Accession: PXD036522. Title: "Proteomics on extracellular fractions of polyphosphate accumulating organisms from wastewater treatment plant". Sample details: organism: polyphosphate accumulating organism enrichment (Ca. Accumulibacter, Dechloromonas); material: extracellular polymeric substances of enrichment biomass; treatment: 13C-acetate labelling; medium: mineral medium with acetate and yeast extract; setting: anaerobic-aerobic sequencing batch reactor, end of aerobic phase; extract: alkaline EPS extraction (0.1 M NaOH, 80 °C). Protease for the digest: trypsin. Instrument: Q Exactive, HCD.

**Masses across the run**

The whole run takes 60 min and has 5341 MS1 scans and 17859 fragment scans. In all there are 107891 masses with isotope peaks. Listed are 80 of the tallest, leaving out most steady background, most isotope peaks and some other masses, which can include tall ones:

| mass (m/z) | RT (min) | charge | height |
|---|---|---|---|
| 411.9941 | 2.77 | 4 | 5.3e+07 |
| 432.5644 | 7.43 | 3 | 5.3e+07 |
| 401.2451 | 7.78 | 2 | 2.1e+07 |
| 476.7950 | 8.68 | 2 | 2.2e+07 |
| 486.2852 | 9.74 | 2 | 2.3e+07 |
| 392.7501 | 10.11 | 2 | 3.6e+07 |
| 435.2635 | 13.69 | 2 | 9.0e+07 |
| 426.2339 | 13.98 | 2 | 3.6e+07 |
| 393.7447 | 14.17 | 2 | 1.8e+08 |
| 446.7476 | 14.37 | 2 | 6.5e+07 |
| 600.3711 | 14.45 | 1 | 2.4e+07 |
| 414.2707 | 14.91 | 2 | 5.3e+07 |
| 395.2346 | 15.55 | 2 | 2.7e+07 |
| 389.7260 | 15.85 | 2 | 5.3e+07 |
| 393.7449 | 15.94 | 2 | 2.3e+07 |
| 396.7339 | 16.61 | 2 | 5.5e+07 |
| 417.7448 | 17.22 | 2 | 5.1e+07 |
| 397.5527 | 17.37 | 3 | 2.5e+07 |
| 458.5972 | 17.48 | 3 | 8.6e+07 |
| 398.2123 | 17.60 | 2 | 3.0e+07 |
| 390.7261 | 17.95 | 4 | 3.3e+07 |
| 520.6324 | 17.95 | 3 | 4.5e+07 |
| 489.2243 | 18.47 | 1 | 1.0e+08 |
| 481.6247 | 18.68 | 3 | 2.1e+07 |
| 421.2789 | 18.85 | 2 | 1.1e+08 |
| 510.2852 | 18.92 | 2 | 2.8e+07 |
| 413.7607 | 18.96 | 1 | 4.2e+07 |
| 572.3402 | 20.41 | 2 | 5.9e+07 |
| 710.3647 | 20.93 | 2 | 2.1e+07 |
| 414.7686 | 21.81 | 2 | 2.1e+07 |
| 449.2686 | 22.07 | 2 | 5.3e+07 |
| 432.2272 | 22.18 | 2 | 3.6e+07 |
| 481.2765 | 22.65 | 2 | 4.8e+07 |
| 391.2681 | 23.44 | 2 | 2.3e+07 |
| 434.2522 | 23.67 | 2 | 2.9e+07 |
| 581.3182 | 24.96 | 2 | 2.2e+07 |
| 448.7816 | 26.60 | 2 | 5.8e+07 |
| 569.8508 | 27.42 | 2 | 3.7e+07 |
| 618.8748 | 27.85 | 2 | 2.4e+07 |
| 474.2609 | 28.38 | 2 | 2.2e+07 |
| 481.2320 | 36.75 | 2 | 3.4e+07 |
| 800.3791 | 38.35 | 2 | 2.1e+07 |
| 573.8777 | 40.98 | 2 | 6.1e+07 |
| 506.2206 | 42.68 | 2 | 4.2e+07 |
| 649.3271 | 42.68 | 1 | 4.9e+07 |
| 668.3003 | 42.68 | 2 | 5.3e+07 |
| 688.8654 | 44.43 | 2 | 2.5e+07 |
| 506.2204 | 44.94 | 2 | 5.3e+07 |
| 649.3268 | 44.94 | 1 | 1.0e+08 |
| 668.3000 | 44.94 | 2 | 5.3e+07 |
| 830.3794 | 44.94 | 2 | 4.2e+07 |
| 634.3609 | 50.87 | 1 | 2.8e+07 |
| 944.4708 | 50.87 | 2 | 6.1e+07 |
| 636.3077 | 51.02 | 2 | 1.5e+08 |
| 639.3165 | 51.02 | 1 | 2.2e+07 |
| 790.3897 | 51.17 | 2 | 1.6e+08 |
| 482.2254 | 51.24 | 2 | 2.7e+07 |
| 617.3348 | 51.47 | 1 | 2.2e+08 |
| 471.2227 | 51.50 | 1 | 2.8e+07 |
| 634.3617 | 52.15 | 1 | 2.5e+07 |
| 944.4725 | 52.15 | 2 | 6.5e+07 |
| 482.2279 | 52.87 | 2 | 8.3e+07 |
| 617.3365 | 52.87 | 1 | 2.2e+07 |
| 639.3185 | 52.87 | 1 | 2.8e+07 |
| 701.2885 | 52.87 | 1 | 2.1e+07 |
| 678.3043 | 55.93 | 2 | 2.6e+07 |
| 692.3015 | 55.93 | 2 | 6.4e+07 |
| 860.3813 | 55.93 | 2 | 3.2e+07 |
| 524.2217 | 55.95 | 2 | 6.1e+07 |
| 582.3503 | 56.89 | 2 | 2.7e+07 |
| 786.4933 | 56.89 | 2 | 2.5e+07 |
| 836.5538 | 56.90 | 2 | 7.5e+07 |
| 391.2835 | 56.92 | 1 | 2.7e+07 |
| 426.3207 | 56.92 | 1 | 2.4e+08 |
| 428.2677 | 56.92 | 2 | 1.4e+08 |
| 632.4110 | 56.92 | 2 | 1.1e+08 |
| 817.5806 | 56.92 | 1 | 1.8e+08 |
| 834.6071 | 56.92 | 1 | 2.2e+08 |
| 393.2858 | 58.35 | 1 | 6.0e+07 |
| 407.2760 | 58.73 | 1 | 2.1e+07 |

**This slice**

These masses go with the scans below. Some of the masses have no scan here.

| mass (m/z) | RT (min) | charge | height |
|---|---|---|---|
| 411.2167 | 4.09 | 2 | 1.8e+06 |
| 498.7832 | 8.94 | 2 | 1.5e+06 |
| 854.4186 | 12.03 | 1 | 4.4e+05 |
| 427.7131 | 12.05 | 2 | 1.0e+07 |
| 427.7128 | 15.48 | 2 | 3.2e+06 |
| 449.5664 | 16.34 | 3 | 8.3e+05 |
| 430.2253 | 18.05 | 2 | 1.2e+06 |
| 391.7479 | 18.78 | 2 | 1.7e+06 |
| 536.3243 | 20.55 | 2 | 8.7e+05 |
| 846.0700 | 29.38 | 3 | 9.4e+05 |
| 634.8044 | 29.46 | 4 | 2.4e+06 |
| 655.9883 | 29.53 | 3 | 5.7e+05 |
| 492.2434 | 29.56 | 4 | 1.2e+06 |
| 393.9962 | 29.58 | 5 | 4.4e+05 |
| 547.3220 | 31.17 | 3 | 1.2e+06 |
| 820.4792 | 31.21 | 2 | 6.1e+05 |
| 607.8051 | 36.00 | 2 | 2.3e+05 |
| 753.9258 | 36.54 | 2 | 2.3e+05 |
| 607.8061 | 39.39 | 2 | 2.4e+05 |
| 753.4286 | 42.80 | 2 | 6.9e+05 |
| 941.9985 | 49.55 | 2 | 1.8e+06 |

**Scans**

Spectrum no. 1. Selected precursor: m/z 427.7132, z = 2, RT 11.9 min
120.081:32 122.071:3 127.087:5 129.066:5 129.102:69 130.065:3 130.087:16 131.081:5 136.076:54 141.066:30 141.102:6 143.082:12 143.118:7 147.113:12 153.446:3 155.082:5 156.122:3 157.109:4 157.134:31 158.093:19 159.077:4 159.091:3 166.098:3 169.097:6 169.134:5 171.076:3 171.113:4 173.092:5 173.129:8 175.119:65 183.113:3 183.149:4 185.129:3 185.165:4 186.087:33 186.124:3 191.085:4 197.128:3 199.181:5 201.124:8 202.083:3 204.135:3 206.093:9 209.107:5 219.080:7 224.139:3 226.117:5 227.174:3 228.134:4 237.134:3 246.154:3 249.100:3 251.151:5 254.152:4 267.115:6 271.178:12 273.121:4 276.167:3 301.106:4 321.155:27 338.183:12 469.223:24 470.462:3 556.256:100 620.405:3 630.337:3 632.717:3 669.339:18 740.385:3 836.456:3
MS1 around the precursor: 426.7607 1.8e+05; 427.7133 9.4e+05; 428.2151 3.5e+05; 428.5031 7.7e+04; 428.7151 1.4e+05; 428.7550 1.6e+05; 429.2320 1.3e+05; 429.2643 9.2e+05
Candidate sequences:
1. GGAISMYR [0.99]
Fragment annotation: 556.256 y4 | 175.119 y1 | 136.076 imm. Y | 186.087 b3 | 157.134 internal AI-CO | 321.155 y2-NH3 | 469.223 y3 | 158.093 a3 | 669.339 y5 | 338.183 y2 | 201.124 internal IS | 173.129 internal IS-CO | 219.080 internal SM | 129.066 internal GA | 191.085 internal SM-CO | 157.109 y1-H2O | 183.113 internal IS-H2O | 185.129 internal AI

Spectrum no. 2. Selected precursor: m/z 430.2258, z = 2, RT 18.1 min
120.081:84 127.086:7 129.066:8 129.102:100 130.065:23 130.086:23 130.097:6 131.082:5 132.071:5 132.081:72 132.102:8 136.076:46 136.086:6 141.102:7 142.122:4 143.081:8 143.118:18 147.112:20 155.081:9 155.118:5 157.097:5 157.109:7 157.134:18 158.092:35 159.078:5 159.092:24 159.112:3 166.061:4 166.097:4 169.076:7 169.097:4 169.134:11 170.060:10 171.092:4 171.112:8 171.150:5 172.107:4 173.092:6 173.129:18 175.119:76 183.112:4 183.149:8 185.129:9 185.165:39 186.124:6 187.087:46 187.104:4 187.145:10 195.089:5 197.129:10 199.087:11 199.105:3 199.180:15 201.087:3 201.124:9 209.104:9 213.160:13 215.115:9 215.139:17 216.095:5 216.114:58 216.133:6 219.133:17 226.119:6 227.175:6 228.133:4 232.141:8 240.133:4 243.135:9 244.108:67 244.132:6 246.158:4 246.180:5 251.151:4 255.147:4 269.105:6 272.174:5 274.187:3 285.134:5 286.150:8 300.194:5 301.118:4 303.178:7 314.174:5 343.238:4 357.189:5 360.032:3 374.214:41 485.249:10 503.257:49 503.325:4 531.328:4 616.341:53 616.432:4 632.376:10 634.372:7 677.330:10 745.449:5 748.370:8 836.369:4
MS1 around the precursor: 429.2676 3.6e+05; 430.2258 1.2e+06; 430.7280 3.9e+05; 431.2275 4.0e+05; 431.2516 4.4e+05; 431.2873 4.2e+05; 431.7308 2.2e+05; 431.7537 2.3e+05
Candidate sequences:
1. GWIEAAGR [0.99]
Fragment annotation: 175.119 y1 | 244.108 b2 | 216.114 a2 | 616.341 y6 | 503.257 y5 | 374.214 y4 | 158.092 y1-NH3 | 159.092 imm. W | 485.249 y5-H2O | 215.115 y2-NH3 | 232.141 y2 | 286.150 y3-NH3 | 303.178 y3 | 157.109 y1-H2O | 357.189 b3

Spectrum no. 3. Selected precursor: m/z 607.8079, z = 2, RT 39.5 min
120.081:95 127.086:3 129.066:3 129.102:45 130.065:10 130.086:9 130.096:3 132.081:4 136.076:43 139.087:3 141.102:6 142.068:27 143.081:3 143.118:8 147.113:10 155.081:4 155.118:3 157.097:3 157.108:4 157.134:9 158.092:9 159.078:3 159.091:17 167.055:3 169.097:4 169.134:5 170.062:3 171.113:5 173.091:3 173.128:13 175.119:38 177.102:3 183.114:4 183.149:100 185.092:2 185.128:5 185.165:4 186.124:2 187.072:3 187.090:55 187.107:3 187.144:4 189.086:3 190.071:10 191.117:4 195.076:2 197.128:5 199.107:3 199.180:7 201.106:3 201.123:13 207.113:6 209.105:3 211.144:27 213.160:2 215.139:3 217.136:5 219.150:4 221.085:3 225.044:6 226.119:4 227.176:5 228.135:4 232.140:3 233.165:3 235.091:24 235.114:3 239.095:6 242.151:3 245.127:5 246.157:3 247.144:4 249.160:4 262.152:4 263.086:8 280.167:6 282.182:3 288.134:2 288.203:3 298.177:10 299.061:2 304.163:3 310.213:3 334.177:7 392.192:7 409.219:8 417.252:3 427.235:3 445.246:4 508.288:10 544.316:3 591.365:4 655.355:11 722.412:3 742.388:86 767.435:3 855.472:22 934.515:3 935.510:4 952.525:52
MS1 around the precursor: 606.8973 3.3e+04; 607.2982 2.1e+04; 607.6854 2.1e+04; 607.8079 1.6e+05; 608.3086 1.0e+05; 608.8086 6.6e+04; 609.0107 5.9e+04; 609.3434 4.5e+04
Candidate sequences:
1. MMPISFVFSR [0.99]
Fragment annotation: 120.081 imm. F | 742.388 y6 | 952.525 y8 | 175.119 y1 | 235.091 a2 | 855.472 y7 | 655.355 y5 | 508.288 y4 | 298.177 internal PIS | 158.092 y1-NH3 | 409.219 y3 | 263.086 b2 | 392.192 y3-NH3 | 334.177 internal SFV | 280.167 internal PIS-H2O | 245.127 y2-NH3 | 262.152 y2 | 445.246 internal PISF | 157.108 y1-H2O | 544.316 internal PISFV | 934.515 y8-H2O

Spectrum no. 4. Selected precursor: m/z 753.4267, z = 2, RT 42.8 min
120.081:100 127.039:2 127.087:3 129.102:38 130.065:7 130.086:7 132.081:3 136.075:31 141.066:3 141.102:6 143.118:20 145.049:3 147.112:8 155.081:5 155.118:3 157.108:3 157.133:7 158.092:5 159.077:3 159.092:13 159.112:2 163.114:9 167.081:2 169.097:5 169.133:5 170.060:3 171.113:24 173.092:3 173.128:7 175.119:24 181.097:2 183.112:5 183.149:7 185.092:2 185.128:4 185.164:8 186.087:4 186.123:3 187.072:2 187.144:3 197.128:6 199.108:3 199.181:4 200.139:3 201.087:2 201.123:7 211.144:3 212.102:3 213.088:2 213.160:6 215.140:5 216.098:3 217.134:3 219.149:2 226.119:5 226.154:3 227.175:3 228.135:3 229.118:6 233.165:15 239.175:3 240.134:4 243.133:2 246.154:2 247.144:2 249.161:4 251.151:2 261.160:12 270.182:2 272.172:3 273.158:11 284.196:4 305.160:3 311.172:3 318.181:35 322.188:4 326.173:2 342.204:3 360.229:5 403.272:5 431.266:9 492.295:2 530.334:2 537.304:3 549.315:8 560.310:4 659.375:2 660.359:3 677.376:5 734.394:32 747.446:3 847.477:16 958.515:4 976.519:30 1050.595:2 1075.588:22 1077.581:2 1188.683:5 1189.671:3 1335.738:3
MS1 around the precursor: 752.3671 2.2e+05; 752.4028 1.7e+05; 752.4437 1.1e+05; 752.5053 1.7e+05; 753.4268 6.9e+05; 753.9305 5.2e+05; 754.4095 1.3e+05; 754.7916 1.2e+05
Candidate sequences:
1. AVFLVEIGQGGIFR [0.99]
Fragment annotation: 120.081 imm. F | 318.181 b3 | 734.394 y7 | 976.519 y9 | 175.119 y1 | 171.113 b2 | 1075.588 y10 | 143.118 a2 | 847.477 y8 | 233.165 internal FL-CO | 261.160 internal FL | 431.266 b4 | 185.164 internal LV-CO | 549.315 y5 | 201.123 internal VE-CO | 213.160 internal LV | 229.118 internal VE | 360.229 internal VFL | 403.272 a4 | 677.376 y6 | 1188.683 y11 | 215.140 internal EI-CO | 158.092 y1-NH3 | 958.515 y9-H2O | 322.188 y2 | 186.087 internal GQ | 228.135 internal GGI | 157.108 y1-H2O | 305.160 y2-NH3 | 1335.738 y12 | 342.204 internal LVE | 530.334 b5 | 659.375 b6 | 219.149 internal VF-CO | 243.133 internal EI | 247.144 internal VF | 492.295 y4

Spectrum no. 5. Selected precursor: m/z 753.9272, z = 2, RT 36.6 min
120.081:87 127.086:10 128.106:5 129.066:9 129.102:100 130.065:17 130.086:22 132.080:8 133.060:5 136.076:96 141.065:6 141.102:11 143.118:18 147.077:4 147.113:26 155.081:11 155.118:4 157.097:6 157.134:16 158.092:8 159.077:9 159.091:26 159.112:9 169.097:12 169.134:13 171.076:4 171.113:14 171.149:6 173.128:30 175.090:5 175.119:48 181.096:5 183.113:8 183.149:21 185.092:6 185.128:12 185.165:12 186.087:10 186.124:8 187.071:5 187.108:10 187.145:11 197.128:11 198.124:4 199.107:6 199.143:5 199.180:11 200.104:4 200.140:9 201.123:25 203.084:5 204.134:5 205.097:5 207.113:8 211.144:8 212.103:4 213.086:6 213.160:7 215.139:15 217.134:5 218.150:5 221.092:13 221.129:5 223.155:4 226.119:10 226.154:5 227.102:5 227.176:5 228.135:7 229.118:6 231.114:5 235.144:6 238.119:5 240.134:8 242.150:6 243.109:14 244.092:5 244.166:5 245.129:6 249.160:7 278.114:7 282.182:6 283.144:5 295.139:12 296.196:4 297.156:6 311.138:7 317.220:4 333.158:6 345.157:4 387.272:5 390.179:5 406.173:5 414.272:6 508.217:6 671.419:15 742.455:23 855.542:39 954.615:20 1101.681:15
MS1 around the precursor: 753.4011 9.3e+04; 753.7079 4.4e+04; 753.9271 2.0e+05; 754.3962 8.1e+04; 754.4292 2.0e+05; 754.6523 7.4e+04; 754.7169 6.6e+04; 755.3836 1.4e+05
Candidate sequences:
1. YGGQFVLAGNIIVR [0.50]
2. YGGQFVLAGNILVR [0.50]
Mass alone cannot separate the I and L versions.
Fragment annotation (best match): 136.076 imm. Y | 120.081 imm. F | 175.119 y1 | 855.542 y8 | 742.455 y7 | 954.615 y9 | 671.419 y6 | 1101.681 y10 | 243.109 internal GGQ | 221.092 b2 | 158.092 y1-NH3 | 278.114 b3 | 242.150 internal LAG | 333.158 internal GQF | 387.272 y3 | 390.179 internal GGQF | 406.173 b4 | 203.084 b2-H2O

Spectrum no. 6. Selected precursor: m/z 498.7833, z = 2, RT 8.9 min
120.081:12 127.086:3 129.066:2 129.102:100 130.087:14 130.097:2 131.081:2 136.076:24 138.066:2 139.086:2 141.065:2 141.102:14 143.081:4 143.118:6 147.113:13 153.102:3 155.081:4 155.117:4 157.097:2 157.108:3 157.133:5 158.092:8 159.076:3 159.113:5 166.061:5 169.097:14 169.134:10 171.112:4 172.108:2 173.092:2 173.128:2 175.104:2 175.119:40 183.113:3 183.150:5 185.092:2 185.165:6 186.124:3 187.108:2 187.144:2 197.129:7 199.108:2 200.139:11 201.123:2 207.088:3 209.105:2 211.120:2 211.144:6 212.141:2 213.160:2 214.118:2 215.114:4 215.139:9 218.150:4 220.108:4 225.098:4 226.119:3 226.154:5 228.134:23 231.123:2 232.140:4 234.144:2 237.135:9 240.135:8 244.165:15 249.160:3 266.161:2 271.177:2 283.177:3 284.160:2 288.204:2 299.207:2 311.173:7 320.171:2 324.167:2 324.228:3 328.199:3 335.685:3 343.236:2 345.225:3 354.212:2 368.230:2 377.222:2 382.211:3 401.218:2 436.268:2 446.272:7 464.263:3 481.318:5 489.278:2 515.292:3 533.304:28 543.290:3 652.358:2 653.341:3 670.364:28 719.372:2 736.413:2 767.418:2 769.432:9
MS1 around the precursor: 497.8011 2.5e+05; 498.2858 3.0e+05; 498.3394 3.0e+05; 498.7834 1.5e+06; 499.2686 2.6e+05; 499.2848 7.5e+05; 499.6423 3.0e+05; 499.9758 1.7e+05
Candidate sequences:
1. GGIVHSTIGR [0.99]
Fragment annotation: 175.119 y1 | 533.304 y5 | 670.364 y6 | 228.134 b3 | 200.139 a3 | 769.432 y7 | 158.092 y1-NH3 | 446.272 y4 | 232.140 y2 | 215.114 y2-NH3 | 335.685 y6^2 | 464.263 b5 | 515.292 y5-H2O | 345.225 y3 | 328.199 y3-NH3 | 653.341 y6-NH3 | 157.108 y1-H2O | 436.268 a5 | 324.167 internal VHS | 652.358 y6-H2O

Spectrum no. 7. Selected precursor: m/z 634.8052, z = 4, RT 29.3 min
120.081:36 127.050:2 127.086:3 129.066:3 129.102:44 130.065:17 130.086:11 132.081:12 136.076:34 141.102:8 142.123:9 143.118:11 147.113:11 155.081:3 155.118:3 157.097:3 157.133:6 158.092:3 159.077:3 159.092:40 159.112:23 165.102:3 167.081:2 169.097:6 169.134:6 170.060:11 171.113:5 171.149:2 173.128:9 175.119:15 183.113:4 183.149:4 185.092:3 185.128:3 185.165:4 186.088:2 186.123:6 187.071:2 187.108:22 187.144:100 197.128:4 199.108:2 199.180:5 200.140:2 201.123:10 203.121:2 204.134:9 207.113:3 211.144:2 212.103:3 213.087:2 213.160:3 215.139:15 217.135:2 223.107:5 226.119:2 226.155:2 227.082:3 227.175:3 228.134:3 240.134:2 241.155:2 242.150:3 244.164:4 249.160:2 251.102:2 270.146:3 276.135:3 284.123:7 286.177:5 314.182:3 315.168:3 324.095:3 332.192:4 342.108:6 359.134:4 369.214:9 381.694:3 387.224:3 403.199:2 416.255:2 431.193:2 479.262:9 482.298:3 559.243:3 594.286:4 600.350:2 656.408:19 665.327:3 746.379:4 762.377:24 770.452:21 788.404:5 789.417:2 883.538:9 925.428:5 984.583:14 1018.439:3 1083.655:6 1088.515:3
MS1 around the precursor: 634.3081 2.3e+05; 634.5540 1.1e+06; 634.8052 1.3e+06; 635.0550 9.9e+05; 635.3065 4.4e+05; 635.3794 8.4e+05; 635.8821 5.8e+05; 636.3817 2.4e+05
Candidate sequences:
1. TIWGDPDRYQKSYYPADFQGK with an M+1 precursor [0.98]
Fragment annotation: 187.144 a2 | 129.102 y1-H2O | 159.092 imm. W | 120.081 imm. F | 136.076 imm. Y | 762.377 y7 | 187.108 y2-NH3 | 215.139 b2 | 130.086 y1-NH3 | 147.113 y1 | 479.262 y4 | 204.134 y2 | 141.102 internal PA-CO | 284.123 internal PAD | 186.123 y2-H2O | 169.097 internal PA | 925.428 y8 | 223.107 internal SY-CO | 788.404 internal PDRYQK | 332.192 y3 | 197.128 b2-H2O | 594.286 y5 | 359.134 internal WGD | 276.135 internal FQ | 665.327 y6 | 315.168 y3-NH3 | 185.092 internal DP-CO | 159.077 internal AD-CO | 158.092 internal QG-CO | 1088.515 y9 | 381.694 y7^2 | 314.182 y3-H2O | 240.134 y4^2 | 186.088 internal QG | 431.193 internal PADF | 187.071 internal AD | 213.087 internal DP | 251.102 internal SY

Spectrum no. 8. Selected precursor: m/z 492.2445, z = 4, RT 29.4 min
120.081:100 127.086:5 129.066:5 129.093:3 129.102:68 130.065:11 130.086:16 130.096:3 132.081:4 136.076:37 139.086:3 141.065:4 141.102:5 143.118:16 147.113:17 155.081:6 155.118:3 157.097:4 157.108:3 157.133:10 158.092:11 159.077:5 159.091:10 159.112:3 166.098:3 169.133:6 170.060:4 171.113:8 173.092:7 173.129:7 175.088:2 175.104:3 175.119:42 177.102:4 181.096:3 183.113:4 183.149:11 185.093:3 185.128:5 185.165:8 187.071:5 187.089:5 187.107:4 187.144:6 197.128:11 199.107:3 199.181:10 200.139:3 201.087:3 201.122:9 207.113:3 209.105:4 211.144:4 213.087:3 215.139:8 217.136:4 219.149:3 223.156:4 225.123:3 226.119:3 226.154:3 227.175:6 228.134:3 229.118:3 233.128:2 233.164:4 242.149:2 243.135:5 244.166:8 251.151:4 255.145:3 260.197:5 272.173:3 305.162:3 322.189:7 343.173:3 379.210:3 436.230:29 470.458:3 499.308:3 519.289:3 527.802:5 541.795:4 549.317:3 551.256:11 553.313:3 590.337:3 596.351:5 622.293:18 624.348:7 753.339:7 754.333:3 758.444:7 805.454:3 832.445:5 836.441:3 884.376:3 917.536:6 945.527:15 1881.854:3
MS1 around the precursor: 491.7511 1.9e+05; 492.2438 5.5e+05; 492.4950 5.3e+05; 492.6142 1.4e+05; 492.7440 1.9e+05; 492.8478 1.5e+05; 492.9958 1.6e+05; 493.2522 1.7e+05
Candidate sequences:
1. ADRPLAHALHMMADGGFR [0.99]
Fragment annotation: 120.081 imm. F | 175.119 y1 | 436.230 y4 | 622.293 y6 | 945.527 b9 | 158.092 y1-NH3 | 551.256 y5 | 624.348 b6 | 322.189 y2 | 753.339 y7 | 917.536 a9 | 159.077 a2 | 832.445 b8 | 187.071 b2 | 596.351 a6 | 541.795 b10^2 | 553.313 b5 | 884.376 y8 | 305.162 y2-NH3 | 157.108 y1-H2O | 379.210 y3 | 343.173 b3

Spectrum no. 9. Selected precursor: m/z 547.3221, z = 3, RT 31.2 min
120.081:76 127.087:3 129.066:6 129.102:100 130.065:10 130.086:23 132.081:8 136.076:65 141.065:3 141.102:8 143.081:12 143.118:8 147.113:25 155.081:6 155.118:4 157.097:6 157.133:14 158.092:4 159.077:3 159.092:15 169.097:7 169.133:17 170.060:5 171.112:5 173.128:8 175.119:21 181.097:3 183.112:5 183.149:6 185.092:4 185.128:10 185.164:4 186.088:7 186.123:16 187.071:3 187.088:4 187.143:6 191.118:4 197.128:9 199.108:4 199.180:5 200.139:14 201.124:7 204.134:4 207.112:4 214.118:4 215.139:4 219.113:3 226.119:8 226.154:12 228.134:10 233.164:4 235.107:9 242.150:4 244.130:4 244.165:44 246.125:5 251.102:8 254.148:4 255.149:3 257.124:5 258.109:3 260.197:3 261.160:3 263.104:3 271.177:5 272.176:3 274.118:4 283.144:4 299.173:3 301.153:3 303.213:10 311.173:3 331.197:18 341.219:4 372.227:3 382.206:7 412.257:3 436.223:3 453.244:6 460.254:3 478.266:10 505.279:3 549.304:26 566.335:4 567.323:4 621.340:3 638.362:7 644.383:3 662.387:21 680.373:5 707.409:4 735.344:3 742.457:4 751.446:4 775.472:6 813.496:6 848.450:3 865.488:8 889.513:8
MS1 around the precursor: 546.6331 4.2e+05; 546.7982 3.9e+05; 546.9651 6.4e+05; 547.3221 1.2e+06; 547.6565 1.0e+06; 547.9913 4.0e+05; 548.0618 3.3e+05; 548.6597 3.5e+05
Candidate sequences:
1. GKPVGQALNILAFSPK [0.99]
Fragment annotation: 129.102 y1-H2O | 120.081 imm. F | 244.165 y2 | 549.304 y5 | 147.113 y1 | 130.086 y1-NH3 | 662.387 y6 | 331.197 y3 | 186.123 b2 | 226.154 y2-H2O | 478.266 y4 | 889.513 y8 | 865.488 b9 | 169.097 b2-NH3 | 638.362 b7 | 382.206 internal PVGQ | 775.472 y7 | 453.244 internal PVGQA | 157.097 y3-H2O^2 | 183.112 b4-NH3^2 | 257.124 internal GQA | 567.323 b6 | 341.219 internal LNI | 254.148 internal PVG | 751.446 b8 | 460.254 y4-H2O | 412.257 internal ALNI | 621.340 b7-NH3 | 299.173 internal ALN | 311.173 b7-NH3^2 | 644.383 y6-H2O

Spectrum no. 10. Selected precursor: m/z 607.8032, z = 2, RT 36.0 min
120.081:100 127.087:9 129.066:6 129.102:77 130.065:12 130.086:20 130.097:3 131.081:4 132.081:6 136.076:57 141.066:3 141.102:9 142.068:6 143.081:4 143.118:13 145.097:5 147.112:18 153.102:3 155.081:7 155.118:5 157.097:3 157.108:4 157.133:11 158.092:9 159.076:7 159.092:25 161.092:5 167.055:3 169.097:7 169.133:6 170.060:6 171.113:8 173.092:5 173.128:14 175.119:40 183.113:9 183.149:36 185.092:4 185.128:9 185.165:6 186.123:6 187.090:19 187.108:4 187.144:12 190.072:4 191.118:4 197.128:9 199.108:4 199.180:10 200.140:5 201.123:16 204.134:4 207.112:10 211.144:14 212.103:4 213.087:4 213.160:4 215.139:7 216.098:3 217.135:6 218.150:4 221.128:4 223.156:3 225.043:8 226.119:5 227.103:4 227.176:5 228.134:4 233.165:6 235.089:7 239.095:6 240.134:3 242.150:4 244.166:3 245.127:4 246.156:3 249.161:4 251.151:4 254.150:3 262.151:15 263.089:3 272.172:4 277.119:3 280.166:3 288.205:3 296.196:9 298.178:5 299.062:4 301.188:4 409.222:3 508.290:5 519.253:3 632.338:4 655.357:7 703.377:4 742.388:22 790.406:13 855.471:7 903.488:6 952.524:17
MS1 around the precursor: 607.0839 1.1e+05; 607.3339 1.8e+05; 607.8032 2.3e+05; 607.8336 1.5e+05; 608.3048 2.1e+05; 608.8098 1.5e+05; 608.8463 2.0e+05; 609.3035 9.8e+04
The same precursor as scan 3, but 3 min earlier. Recurring here: that scan's y1, y2, y3, y4, y5, y6, y7 and y8.
Candidate sequences:
1. MMPISFVFSR [0.90]
Fragment annotation: 120.081 imm. F | 175.119 y1 | 742.388 y6 | 952.524 y8 | 262.151 y2 | 158.092 y1-NH3 | 855.471 y7 | 655.357 y5 | 235.089 a2 | 508.290 y4 | 298.178 internal PIS | 245.127 y2-NH3 | 157.108 y1-H2O | 409.222 y3 | 280.166 internal PIS-H2O | 263.089 b2

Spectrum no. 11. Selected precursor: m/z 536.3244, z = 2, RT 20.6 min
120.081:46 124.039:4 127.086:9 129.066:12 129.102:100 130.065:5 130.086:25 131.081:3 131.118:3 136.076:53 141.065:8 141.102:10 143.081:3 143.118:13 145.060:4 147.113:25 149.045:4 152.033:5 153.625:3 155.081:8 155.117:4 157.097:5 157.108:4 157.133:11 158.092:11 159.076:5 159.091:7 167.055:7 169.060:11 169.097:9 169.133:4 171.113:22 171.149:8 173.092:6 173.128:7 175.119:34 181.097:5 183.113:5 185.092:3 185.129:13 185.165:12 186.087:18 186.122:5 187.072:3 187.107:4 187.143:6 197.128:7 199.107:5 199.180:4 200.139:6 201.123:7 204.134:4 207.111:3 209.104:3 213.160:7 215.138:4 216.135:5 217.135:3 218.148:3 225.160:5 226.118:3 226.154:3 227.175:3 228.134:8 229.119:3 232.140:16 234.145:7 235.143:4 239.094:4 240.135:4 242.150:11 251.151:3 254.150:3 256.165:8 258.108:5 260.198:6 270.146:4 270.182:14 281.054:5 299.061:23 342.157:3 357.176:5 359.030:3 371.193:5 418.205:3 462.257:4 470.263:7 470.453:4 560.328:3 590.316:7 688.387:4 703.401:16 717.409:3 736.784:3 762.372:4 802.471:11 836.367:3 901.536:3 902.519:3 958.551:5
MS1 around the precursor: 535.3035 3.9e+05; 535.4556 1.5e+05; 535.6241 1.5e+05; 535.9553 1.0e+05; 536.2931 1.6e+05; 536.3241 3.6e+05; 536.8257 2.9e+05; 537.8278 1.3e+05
Candidate sequences:
1. LGVVIQEVSK [0.99]
Fragment annotation: 129.102 y1-H2O | 147.113 y1 | 130.086 y1-NH3 | 171.113 b2 | 703.401 y6 | 270.182 b3 | 143.118 a2 | 802.471 y7 | 590.316 y5 | 234.145 y2 | 958.551 y9 | 216.135 y2-H2O | 462.257 y4 | 901.536 y8

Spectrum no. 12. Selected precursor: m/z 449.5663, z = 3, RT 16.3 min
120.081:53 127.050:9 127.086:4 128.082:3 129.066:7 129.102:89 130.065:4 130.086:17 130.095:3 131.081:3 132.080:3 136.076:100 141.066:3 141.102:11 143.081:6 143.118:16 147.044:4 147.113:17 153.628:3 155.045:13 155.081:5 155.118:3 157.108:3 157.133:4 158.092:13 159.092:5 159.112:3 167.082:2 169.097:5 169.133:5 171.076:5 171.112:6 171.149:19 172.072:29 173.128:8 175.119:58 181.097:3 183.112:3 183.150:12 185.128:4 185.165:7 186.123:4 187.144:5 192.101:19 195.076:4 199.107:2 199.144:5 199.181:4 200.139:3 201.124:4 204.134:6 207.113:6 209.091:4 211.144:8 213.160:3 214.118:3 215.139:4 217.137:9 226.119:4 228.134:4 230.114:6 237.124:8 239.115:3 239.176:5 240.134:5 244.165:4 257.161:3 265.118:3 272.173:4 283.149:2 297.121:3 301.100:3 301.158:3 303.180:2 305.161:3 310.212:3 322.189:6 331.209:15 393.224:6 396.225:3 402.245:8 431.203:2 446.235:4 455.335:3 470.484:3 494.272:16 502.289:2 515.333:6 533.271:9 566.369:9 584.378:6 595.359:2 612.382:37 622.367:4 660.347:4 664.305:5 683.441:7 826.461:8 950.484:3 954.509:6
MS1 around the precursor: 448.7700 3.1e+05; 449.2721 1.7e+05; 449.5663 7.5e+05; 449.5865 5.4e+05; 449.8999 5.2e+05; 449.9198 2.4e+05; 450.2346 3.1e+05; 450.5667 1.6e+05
Candidate sequences:
1. YTQQGFKTAFR [0.98]
Fragment annotation: 136.076 imm. Y | 175.119 y1 | 120.081 imm. F | 494.272 y4 | 158.092 y1-NH3 | 237.124 a2 | 826.461 y7 | 322.189 y2 | 954.509 y8 | 393.224 y3 | 622.367 y5 | 265.118 b2 | 157.108 y1-H2O | 305.161 y2-NH3

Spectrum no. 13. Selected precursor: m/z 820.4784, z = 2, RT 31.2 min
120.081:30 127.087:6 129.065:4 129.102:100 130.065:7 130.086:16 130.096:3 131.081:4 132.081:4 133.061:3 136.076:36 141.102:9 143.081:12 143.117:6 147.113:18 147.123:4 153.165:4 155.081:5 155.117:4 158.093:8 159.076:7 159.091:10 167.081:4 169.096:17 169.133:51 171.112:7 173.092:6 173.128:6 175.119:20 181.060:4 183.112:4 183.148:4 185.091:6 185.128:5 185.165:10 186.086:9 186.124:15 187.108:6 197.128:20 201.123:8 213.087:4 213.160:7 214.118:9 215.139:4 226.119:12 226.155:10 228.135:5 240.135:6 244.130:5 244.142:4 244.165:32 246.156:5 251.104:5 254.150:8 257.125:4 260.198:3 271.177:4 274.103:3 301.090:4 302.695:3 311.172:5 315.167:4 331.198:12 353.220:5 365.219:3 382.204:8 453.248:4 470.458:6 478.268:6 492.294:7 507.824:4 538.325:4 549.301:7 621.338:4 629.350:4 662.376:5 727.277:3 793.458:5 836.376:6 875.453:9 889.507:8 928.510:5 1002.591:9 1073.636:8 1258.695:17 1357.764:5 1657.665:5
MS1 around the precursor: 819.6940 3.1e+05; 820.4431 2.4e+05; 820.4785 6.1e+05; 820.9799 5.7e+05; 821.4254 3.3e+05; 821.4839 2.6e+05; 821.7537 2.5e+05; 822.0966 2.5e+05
The same neutral mass as scan 9, in a different charge state and at about the same time. Recurring here: that scan's b2, y1, y2, y3, y4, y5, y6 and y8.
Candidate sequences:
1. GKPVGQALNILAFSPK [0.99]
Fragment annotation: 129.102 y1-H2O | 244.165 y2 | 120.081 imm. F | 147.113 y1 | 1258.695 y12 | 169.096 b2-NH3 | 130.086 y1-NH3 | 186.124 b2 | 331.198 y3 | 226.155 y2-H2O | 1002.591 y9 | 382.204 internal PVGQ | 254.150 internal PVG | 1073.636 y10 | 889.507 y8 | 549.301 y5 | 478.268 y4 | 1357.764 y13 | 662.376 y6 | 621.338 b7-NH3 | 257.125 internal GQA | 365.219 b4-NH3

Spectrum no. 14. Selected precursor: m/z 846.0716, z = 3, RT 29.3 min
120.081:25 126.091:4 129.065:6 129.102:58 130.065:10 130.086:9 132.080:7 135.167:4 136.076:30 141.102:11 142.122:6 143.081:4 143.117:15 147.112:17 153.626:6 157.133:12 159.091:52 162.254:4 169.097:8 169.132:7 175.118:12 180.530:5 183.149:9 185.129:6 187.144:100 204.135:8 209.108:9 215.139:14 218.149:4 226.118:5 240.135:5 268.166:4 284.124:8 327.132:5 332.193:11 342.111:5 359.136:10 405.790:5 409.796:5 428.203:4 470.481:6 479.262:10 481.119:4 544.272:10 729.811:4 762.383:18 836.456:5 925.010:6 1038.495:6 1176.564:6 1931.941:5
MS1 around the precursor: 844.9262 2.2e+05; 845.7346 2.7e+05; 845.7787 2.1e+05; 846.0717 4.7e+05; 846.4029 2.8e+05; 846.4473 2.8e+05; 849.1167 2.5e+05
Candidate sequences:
1. TIWGDPDRYQKSYYPADFQGK with an M+1 precursor [0.90]
Fragment annotation: 187.144 a2 | 129.102 y1-H2O | 159.091 imm. W | 136.076 imm. Y | 120.081 imm. F | 762.383 y7 | 147.112 y1 | 215.139 b2 | 332.193 y3 | 141.102 internal PA-CO | 359.136 internal WGD | 479.262 y4 | 130.086 y1-NH3 | 284.124 internal PAD | 204.135 y2 | 169.097 internal PA | 240.135 y4^2 | 327.132 internal YY

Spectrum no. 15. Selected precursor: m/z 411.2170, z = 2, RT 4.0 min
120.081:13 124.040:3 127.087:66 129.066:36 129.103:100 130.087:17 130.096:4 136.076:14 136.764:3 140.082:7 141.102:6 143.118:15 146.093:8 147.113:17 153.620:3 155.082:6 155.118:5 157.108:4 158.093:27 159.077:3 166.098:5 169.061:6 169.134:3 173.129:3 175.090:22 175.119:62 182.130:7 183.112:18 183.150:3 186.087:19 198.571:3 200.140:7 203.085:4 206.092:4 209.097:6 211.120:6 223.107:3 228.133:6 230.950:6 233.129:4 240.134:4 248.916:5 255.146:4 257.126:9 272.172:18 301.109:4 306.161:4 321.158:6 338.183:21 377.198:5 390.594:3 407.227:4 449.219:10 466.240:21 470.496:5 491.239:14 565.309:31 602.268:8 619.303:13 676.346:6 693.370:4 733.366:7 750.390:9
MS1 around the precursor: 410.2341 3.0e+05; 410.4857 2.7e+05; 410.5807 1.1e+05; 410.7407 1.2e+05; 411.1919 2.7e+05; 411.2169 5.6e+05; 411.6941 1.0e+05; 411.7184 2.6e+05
Candidate sequences:
1. AGQVQYR [0.99]
Fragment annotation: 175.119 y1 | 129.066 b2 | 565.309 y4 | 158.093 y1-NH3 | 466.240 y3 | 338.183 y2 | 136.076 imm. Y | 449.219 y3-NH3 | 257.126 b3 | 750.390 y6 | 733.366 y6-NH3 | 676.346 y5-NH3 | 321.158 y2-NH3 | 693.370 y5 | 157.108 y1-H2O

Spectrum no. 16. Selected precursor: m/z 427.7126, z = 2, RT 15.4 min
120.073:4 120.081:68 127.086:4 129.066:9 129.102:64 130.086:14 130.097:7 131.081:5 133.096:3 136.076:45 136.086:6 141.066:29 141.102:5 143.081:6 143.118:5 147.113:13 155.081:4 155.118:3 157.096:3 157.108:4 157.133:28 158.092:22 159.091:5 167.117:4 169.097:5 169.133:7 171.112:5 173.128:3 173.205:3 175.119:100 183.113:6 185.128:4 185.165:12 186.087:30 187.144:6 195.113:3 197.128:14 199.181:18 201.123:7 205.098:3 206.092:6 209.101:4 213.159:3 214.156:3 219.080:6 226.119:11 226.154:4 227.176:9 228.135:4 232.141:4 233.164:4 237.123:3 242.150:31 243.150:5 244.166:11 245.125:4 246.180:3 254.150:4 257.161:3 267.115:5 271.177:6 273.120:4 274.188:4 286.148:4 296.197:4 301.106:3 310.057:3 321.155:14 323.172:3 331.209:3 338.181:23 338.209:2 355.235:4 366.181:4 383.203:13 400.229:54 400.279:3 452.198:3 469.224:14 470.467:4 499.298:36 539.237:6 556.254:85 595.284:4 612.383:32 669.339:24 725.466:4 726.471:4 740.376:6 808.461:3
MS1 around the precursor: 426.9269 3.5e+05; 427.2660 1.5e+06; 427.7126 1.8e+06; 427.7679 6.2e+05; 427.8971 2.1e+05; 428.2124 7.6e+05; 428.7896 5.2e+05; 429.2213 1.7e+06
Same precursor as scan 1, but 4 min later. The peaks in common include scan 1's b3, y1, y2, y3, y4 and y5.
Candidate sequences:
1. GGAISMYR [0.99]
Fragment annotation: 175.119 y1 | 556.254 y4 | 136.076 imm. Y | 242.150 internal GAI | 186.087 b3 | 669.339 y5 | 338.181 y2 | 158.092 a3 | 321.155 y2-NH3 | 469.224 y3 | 740.376 y6 | 157.108 y1-H2O | 452.198 y3-NH3

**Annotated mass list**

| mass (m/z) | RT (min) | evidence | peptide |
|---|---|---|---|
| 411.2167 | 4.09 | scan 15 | AGQVQYR |
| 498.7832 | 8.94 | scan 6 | GGIVHSTIGR |
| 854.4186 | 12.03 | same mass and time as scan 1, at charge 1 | GGAISMYR |
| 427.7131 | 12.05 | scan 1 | GGAISMYR |
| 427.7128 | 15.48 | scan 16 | GGAISMYR |
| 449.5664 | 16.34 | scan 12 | YTQQGFKTAFR |
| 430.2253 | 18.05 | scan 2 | GWIEAAGR |
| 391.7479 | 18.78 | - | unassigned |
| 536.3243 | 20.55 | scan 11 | LGVVIQEVSK |
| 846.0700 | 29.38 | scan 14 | TIWGDPDRYQKSYYPADFQGK with an M+1 precursor |
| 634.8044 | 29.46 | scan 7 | TIWGDPDRYQKSYYPADFQGK with an M+1 precursor |
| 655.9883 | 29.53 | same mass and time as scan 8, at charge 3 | ADRPLAHALHMMADGGFR |
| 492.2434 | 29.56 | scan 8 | ADRPLAHALHMMADGGFR |
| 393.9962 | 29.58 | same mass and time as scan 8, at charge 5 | ADRPLAHALHMMADGGFR |
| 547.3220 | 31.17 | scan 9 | GKPVGQALNILAFSPK |
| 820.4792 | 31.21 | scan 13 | GKPVGQALNILAFSPK |
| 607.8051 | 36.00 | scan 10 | MMPISFVFSR |
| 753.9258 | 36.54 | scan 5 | YGGQFVLAGNIIVR (I or L uncertain) |
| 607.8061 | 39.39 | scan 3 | MMPISFVFSR |
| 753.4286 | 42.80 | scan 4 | AVFLVEIGQGGIFR |
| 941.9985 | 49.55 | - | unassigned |